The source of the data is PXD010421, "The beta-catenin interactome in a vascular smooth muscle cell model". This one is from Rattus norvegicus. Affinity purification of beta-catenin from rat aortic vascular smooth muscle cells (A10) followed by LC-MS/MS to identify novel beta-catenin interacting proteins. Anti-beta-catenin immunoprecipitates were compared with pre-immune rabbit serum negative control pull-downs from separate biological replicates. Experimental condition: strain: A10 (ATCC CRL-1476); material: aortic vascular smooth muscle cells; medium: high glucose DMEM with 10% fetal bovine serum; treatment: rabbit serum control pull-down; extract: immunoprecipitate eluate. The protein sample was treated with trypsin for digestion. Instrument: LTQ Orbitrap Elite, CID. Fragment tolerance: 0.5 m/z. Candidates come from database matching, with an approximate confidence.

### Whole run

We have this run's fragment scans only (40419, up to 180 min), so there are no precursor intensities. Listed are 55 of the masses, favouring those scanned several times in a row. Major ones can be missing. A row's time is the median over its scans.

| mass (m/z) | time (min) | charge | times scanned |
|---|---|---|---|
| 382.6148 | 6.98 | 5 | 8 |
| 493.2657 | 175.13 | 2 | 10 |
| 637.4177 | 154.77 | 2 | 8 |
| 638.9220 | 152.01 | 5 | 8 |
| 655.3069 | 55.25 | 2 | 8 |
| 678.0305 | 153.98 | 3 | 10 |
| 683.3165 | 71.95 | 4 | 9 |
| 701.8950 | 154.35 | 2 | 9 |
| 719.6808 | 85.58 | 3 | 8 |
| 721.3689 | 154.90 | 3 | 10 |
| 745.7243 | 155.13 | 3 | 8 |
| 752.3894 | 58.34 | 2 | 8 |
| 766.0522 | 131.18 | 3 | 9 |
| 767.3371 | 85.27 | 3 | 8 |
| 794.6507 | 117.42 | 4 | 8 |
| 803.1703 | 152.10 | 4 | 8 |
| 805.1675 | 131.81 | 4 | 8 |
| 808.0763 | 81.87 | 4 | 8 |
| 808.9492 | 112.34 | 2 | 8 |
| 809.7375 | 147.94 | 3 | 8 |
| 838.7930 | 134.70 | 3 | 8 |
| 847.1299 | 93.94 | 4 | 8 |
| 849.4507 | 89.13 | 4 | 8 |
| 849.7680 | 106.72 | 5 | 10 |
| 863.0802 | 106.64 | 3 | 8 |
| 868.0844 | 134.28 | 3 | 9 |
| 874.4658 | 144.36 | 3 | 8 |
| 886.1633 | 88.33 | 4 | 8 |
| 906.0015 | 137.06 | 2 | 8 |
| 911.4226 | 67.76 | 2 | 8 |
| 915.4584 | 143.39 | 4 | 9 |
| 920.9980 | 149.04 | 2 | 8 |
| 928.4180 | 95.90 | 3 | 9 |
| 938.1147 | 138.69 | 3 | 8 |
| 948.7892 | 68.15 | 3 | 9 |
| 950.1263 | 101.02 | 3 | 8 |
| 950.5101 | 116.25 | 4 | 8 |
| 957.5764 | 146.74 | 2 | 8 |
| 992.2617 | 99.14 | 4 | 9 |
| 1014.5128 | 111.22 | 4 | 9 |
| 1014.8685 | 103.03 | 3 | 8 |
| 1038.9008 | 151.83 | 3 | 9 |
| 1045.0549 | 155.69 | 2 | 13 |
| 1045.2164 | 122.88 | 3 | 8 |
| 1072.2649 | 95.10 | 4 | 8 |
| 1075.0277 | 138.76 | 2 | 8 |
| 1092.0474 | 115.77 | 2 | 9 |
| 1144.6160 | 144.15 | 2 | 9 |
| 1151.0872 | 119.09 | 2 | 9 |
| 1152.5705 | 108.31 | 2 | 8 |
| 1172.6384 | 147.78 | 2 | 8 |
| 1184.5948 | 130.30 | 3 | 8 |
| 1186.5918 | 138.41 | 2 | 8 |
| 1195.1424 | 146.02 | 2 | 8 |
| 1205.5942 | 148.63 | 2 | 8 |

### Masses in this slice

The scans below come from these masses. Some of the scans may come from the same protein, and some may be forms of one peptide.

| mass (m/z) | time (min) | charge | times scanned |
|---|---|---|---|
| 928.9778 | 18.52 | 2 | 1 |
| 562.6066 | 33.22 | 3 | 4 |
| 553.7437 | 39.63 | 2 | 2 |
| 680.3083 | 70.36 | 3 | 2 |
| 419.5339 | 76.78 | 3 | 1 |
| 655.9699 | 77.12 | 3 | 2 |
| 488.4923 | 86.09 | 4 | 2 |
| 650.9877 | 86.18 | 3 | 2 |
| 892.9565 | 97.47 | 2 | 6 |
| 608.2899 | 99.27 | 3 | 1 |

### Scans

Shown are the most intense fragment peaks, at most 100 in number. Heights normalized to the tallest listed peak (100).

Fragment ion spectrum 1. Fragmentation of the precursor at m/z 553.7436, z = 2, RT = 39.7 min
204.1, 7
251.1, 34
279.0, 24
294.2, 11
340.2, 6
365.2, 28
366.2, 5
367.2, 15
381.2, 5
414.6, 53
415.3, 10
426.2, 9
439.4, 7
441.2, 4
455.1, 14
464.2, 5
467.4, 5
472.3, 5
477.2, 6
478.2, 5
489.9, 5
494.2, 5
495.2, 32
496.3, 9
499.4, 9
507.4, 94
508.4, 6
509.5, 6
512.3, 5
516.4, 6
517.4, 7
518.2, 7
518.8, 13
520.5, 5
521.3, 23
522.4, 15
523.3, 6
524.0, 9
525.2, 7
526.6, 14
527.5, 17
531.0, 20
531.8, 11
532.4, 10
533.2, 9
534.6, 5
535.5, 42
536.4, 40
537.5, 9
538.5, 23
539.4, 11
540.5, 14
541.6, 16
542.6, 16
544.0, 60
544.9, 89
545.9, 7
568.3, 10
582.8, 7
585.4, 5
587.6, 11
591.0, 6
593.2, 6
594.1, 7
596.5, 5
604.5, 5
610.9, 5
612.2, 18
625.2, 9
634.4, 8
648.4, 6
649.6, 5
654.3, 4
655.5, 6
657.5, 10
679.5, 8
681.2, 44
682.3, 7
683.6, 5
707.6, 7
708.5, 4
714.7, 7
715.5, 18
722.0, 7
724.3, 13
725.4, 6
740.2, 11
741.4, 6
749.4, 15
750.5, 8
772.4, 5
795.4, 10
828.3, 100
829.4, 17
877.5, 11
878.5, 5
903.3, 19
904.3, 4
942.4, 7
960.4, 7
Peak labels: 204.1 y2; 251.1 a2; 279.0 b2; 367.2 y3; 414.6 y6(2+); 426.2 b3; 477.2 y4-H2O; 495.2 y4; 544.9 parent-H2O(2+); 612.2 b4; 681.2 y5; 682.3 y5+i; 740.2 b5; 741.4 b5+i; 828.3 y6; 829.4 y6+i; 903.3 b6; 904.3 b6+i; 942.4 b7-H2O; 960.4 b7
Proposed sequence: DYFE[Carbamidomethyl]QYGK 0.90
Protein: Heterogeneous nuclear ribonucleoprotein A1 (Hnrnpa1, P04256)

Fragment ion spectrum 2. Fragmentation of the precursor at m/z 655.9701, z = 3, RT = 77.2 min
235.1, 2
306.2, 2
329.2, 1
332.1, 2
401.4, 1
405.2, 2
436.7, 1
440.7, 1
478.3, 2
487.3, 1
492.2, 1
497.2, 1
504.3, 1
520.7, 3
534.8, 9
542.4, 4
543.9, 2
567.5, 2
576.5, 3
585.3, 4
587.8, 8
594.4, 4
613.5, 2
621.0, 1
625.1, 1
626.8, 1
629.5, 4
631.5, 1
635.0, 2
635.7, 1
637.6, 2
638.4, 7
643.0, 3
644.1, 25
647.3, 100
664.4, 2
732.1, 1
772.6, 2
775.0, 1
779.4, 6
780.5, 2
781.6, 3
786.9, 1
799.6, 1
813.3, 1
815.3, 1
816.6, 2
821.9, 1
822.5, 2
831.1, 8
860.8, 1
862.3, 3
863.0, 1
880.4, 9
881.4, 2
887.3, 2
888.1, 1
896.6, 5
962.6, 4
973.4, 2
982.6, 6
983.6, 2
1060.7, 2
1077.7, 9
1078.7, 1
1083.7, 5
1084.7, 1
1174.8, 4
Peak labels: 405.2 y3; 534.8 b9-H2O(2+); 576.5 y10(2+); 585.3 b10-H2O(2+); 594.4 b10(2+); 643.0 b11-H2O(2+); 647.3 y5-NH3; 664.4 y5; 779.4 y6; 780.5 y6+i; 781.6 b13(2+); 831.1 b14(2+); 880.4 y7; 881.4 y7+i; 896.6 b15(2+); 1077.7 y9-NH3; 1078.7 y9-NH3+i
Proposed sequence: SHFEQWGTLTDC[Carbamidomethyl]VVMR 0.99
Protein: Heterogeneous nuclear ribonucleoprotein A1 (Hnrnpa1, P04256)

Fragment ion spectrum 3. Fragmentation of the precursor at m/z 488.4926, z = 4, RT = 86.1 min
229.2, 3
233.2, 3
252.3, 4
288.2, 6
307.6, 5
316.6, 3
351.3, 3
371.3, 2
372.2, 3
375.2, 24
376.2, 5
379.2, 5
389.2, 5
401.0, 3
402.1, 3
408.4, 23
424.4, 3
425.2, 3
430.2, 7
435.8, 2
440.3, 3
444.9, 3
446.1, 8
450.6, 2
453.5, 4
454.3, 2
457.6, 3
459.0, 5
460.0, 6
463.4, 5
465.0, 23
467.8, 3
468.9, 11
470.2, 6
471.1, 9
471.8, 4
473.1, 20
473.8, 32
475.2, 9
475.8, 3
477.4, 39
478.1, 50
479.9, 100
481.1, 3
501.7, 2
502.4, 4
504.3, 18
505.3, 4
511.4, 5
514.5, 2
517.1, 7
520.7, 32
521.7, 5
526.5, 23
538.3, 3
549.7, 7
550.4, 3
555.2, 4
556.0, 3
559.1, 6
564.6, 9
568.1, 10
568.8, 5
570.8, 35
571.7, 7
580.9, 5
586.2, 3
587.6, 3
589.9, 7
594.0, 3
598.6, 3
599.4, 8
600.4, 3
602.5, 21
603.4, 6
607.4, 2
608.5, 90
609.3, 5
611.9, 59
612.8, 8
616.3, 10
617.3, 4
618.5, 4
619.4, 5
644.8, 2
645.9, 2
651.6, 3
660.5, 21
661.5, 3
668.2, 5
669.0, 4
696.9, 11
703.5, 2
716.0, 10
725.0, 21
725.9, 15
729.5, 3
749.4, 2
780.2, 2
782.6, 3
Peak labels: no ion series assigned
Proposed sequence: unassigned

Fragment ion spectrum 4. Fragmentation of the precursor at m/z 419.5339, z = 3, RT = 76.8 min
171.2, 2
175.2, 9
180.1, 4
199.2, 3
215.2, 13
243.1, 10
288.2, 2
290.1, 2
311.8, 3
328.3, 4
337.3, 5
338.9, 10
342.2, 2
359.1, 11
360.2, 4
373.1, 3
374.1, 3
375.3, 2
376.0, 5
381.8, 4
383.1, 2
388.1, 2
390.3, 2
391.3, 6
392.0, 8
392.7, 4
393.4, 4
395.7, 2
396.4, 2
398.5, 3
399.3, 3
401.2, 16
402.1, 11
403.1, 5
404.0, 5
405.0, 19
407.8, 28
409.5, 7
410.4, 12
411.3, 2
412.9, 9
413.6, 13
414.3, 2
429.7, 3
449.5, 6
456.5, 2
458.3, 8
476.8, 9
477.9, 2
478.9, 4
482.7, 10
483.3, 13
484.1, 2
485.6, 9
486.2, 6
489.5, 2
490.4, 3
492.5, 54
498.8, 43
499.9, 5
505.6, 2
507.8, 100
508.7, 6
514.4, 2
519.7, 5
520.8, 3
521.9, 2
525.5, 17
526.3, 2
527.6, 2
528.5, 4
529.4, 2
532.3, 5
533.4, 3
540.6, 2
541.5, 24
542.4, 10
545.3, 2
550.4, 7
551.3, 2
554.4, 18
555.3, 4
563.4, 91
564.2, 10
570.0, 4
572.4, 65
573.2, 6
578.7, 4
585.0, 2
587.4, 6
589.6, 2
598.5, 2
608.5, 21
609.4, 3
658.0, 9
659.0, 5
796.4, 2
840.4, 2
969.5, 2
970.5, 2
Peak labels: no ion series assigned
Proposed sequence: unknown

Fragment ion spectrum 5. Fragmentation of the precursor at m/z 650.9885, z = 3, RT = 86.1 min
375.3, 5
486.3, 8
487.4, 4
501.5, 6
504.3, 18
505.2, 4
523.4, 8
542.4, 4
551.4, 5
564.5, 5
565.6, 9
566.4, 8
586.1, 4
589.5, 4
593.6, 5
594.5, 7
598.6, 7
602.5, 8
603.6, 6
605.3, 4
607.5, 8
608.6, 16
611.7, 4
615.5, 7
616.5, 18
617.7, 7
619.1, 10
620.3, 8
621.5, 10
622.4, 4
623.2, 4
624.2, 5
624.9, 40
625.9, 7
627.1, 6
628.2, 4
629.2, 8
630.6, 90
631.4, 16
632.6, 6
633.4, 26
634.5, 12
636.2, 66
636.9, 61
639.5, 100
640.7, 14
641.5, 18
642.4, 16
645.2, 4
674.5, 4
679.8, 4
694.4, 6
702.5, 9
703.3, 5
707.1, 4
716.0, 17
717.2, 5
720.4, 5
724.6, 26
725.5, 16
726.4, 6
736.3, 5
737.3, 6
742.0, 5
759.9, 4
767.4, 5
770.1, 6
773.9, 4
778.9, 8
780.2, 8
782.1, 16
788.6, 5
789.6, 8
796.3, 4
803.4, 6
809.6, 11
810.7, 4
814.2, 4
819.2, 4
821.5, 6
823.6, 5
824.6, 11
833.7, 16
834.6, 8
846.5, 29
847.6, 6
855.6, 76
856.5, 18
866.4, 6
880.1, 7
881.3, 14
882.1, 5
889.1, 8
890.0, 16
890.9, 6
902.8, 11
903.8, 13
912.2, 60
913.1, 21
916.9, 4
Peak labels: no ion series assigned
Proposed sequence: unassigned

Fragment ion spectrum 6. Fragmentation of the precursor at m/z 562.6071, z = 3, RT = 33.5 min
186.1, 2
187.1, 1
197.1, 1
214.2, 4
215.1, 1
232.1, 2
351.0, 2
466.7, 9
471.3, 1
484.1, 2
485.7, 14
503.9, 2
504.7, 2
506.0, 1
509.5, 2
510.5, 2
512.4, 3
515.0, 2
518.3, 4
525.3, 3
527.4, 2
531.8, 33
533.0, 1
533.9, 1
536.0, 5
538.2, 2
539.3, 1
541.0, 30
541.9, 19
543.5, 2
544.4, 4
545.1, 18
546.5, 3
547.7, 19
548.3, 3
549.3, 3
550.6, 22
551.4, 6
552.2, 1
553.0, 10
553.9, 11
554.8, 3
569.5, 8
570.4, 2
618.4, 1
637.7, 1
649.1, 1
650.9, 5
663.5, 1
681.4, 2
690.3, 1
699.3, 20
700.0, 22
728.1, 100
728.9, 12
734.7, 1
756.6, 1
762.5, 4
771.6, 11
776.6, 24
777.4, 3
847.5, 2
Peak labels: 214.2 b2-H2O; 232.1 b2; 466.7 y13(3+); 485.7 y14(3+); 512.4 y9(2+); 541.0 y10(2+); 569.5 y11(2+); 650.9 y12(2+); 728.1 y14(2+); 771.6 y15(2+)
Proposed sequence: [Carbamidomethyl]-SSGPYGGGGQYFAKPR 0.85
Protein: Heterogeneous nuclear ribonucleoprotein A1 (Hnrnpa1, P04256)

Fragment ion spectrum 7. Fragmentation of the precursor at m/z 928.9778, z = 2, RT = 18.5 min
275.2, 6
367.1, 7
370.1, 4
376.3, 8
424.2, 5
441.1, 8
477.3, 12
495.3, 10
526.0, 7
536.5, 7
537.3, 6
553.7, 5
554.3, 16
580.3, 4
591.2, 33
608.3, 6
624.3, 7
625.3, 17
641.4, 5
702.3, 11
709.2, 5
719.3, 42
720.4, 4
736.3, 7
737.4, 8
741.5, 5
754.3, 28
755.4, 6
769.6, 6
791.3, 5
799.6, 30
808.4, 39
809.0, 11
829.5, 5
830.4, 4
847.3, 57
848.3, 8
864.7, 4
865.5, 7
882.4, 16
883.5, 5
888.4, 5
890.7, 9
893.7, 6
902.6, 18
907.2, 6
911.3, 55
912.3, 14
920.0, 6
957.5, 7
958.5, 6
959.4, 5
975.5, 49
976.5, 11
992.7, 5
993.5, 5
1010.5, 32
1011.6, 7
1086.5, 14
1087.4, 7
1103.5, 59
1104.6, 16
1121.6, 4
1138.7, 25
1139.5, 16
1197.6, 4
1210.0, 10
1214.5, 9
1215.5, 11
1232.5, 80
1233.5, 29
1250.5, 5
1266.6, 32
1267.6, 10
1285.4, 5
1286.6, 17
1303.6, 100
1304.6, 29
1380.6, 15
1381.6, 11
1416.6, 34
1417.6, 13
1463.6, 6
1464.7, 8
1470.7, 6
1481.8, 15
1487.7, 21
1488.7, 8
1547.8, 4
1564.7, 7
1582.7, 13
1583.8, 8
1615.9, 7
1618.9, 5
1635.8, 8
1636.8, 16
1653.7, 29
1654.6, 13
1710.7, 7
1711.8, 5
Peak labels: 275.2 y3; 370.1 b3; 376.3 y4; 441.1 b4; 477.3 y5; 537.3 b5-NH3; 554.3 b5; 591.2 y6; 608.3 b6-NH3; 625.3 b6; 702.3 y7-NH3; 719.3 y7; 720.4 y7+i; 736.3 b7-H2O; 737.4 b7-NH3; 754.3 b7; 755.4 b7+i; 799.6 y15-H2O(2+); 808.4 y15(2+); 829.5 y8-H2O; 847.3 y8; 848.3 y8+i; 865.5 b8-NH3; 882.4 b8; 883.5 b8+i; 920.0 parent-H2O(2+); 957.5 y9-H2O; 975.5 y9; 976.5 y9+i; 993.5 b9-NH3; 1010.5 b9; 1011.6 b9+i; 1086.5 y10-NH3; 1087.4 y10-NH3+i; 1103.5 y10; 1104.6 y10+i; 1121.6 b10-NH3; 1138.7 b10; 1139.5 b10+i; 1214.5 y11-H2O; 1215.5 y11-NH3; 1232.5 y11; 1233.5 y11+i; 1266.6 b11; 1267.6 b11+i; 1286.6 y12-NH3; 1303.6 y12; 1304.6 y12+i; 1380.6 b12; 1381.6 b12+i; 1416.6 y13; 1417.6 y13+i; 1463.6 b13-H2O; 1464.7 b13-NH3; 1470.7 y14-NH3; 1481.8 b13; 1487.7 y14; 1488.7 y14+i; 1564.7 b14-H2O; 1582.7 b14; 1583.8 b14+i; 1615.9 y15; 1635.8 b15-H2O; 1636.8 b15-NH3; 1653.7 b15; 1654.6 b15+i; 1710.7 b16; 1711.8 b16+i
Proposed sequence: LQQALAEQQQQNTTAGK 0.99
Protein: Mediator of RNA polymerase II transcription subunit 31 (Med31, A6HGE1)

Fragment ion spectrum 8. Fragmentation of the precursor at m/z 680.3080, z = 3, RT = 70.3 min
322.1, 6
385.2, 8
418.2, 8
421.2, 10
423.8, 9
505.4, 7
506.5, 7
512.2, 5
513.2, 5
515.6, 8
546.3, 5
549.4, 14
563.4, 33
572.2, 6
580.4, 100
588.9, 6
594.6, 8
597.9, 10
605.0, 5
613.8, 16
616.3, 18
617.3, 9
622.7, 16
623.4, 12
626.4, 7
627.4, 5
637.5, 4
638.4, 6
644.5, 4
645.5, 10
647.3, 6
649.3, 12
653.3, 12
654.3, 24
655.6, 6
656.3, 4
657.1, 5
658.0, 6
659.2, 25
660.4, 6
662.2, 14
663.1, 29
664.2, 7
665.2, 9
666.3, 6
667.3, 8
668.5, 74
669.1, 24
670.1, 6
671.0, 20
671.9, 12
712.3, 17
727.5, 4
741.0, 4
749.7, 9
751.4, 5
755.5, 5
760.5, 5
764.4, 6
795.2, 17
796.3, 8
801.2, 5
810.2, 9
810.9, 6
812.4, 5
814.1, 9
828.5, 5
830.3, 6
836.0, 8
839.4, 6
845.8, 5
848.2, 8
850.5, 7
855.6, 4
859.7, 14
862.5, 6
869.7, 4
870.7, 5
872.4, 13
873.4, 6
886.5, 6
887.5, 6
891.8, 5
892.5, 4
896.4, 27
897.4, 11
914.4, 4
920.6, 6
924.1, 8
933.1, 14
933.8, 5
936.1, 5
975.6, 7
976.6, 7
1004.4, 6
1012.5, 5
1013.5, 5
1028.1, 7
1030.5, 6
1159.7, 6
Peak labels: 322.1 y2; 421.2 y3; 515.6 b8(2+); 563.4 b9-H2O(2+); 613.8 b10-H2O(2+); 622.7 b10(2+); 662.2 y5-H2O; 668.5 y11-H2O(2+); 795.2 y6; 796.3 y6+i; 810.2 b13(2+); 859.7 b14(2+); 872.4 b6; 873.4 b6+i; 896.4 y7; 897.4 y7+i; 933.1 b15(2+); 1030.5 b8
Proposed sequence: [Carbamidomethyl]-SHFEQWGTLTDC[Carbamidomethyl]VVM[Oxidation]R 0.55; alternatively SH[Carbamidomethyl]FEQWGTLTDC[Carbamidomethyl]VVM[Oxidation]R 0.15; alternatively SHFE[Carbamidomethyl]QWGTLTDC[Carbamidomethyl]VVM[Oxidation]R 0.05
The peaks do not settle the modification site.
Protein: Heterogeneous nuclear ribonucleoprotein A1 (Hnrnpa1, P04256), if the peptide is right

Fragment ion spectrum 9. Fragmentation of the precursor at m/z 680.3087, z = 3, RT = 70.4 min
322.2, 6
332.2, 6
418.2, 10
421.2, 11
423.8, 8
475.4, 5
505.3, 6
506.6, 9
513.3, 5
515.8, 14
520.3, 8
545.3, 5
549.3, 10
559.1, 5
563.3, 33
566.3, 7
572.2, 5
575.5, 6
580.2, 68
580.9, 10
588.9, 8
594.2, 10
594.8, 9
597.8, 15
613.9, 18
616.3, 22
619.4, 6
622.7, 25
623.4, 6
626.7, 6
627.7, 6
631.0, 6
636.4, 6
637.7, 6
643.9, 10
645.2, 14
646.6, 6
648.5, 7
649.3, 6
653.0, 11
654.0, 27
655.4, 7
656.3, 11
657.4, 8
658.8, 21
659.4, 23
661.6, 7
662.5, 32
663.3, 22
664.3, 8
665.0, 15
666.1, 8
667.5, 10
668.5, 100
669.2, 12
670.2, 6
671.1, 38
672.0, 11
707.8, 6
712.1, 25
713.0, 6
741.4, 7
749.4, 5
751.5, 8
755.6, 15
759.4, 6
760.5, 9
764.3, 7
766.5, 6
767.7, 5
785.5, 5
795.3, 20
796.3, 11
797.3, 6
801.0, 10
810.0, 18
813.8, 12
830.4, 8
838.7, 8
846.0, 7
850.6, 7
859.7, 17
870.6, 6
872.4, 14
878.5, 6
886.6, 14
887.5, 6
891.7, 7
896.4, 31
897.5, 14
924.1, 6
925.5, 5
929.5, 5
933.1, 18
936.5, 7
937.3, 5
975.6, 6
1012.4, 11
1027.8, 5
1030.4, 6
Peak labels: 322.2 y2; 421.2 y3; 515.8 b8(2+); 520.3 y4; 563.3 b9-H2O(2+); 662.5 y5-H2O; 668.5 y11-H2O(2+) or b5-H2O; 751.5 b12-H2O(2+); 760.5 b12(2+); 795.3 y6; 796.3 y6+i; 801.0 b13-H2O(2+); 810.0 b13(2+); 859.7 b14(2+); 872.4 b6; 896.4 y7; 897.5 y7+i; 929.5 b7; 933.1 b15(2+); 1030.4 b8
Proposed sequence: [Carbamidomethyl]-SHFEQWGTLTDC[Carbamidomethyl]VVM[Oxidation]R 0.50; alternatively SH[Carbamidomethyl]FEQWGTLTDC[Carbamidomethyl]VVM[Oxidation]R 0.15; alternatively SHFE[Carbamidomethyl]QWGTLTDC[Carbamidomethyl]VVM[Oxidation]R 0.05
The peaks do not settle the modification site.
Protein: Heterogeneous nuclear ribonucleoprotein A1 (Hnrnpa1, P04256), if the peptide is right

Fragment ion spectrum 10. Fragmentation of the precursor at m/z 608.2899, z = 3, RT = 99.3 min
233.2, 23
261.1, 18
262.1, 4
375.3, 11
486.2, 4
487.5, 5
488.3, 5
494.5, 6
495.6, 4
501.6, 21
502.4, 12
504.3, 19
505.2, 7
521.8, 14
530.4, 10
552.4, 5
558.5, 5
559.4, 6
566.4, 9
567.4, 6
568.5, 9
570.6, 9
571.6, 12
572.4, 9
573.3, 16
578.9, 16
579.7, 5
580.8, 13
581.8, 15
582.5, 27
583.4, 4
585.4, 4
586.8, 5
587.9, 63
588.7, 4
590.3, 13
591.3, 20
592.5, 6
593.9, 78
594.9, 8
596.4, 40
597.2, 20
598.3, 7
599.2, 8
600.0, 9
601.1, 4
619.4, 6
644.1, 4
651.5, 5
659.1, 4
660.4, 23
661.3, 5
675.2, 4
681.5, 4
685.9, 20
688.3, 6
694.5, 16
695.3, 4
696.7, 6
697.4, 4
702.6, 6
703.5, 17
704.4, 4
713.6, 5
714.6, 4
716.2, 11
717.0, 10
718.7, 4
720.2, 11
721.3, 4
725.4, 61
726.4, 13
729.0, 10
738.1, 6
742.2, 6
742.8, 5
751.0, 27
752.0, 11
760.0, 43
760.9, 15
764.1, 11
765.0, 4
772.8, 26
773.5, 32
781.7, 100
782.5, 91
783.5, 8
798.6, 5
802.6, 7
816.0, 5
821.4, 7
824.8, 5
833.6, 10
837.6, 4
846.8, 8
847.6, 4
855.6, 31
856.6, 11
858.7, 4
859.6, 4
Peak labels: no ion series assigned
Proposed sequence: unidentified

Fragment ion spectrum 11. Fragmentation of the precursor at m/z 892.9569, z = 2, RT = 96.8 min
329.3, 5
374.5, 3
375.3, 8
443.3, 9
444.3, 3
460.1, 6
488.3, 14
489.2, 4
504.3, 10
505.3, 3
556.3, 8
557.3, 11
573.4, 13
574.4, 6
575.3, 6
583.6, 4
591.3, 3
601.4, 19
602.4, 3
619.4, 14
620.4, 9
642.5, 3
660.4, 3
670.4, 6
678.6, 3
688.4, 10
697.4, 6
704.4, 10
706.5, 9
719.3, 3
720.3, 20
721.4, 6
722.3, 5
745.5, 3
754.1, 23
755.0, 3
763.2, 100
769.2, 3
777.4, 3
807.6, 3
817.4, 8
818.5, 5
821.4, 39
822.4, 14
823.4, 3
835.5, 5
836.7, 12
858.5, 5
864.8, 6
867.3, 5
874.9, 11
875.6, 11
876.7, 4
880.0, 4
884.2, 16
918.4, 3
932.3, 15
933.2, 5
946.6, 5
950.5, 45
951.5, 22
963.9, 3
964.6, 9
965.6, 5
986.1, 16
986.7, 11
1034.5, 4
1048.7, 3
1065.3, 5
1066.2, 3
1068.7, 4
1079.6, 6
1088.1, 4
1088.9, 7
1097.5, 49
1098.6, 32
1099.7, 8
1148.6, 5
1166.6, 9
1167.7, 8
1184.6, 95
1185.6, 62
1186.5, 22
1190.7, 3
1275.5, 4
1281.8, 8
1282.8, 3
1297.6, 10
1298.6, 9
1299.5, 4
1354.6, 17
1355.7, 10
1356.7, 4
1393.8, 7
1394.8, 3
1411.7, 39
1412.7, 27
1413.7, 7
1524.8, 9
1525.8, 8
Peak labels: 375.3 y3; 488.3 b5; 489.2 b5+i; 504.3 y4; 505.3 y4+i; 573.4 a6; 601.4 b6; 602.4 b6+i; 619.4 y5; 660.4 a7; 670.4 b7-H2O; 688.4 b7; 706.5 y13(2+); 720.3 y6; 721.4 y6+i; 754.1 y14-H2O(2+); 763.2 y14(2+); 817.4 b8-H2O; 818.5 b8-H2O+i; 821.4 y7; 822.4 y7+i; 835.5 b8; 836.7 y15(2+); 884.2 parent-H2O(2+); 946.6 b9-H2O; 950.5 y8; 951.5 y8+i; 964.6 b9; 965.6 b9+i; 1079.6 y9-H2O; 1097.5 y9; 1098.6 y9+i; 1148.6 b11-H2O; 1166.6 b11; 1167.7 b11+i; 1184.6 y10; 1185.6 y10+i; 1281.8 b12; 1282.8 b12+i; 1297.6 y11; 1298.6 y11+i; 1354.6 y12; 1355.7 y12+i; 1411.7 y13; 1412.7 y13+i; 1524.8 y14; 1525.8 y14+i
Proposed sequence: LFIGGLSFETTDESLR 0.99
Protein: Heterogeneous nuclear ribonucleoprotein A1 (Hnrnpa1, P04256)

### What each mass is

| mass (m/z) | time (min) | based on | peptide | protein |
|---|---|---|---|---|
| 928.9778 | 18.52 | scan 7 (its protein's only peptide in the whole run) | LQQALAEQQQQNTTAGK | Med31 (rests on one peptide) |
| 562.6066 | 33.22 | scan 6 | [Carbamidomethyl]-SSGPYGGGGQYFAKPR | Hnrnpa1 |
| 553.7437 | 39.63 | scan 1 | DYFE[Carbamidomethyl]QYGK | Hnrnpa1 |
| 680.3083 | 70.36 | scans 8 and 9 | [Carbamidomethyl]-SHFEQWGTLTDC[Carbamidomethyl]VVM[Oxidation]R (uncertain) | Hnrnpa1, if the peptide is right |
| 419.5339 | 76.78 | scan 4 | unknown | - |
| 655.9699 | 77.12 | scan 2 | SHFEQWGTLTDC[Carbamidomethyl]VVMR | Hnrnpa1 |
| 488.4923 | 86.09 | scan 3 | unknown | - |
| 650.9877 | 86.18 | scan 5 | unknown | - |
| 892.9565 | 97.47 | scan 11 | LFIGGLSFETTDESLR | Hnrnpa1 |
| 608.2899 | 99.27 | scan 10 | unknown | - |

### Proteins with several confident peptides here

- Scans 1, 2, 6 and 11: 4 peptides of Heterogeneous nuclear ribonucleoprotein A1 (Hnrnpa1, P04256). These scans cover residues 16-47, 123-130 and 285-300 of its 320 residues. Scans 8 and 9 may belong here too.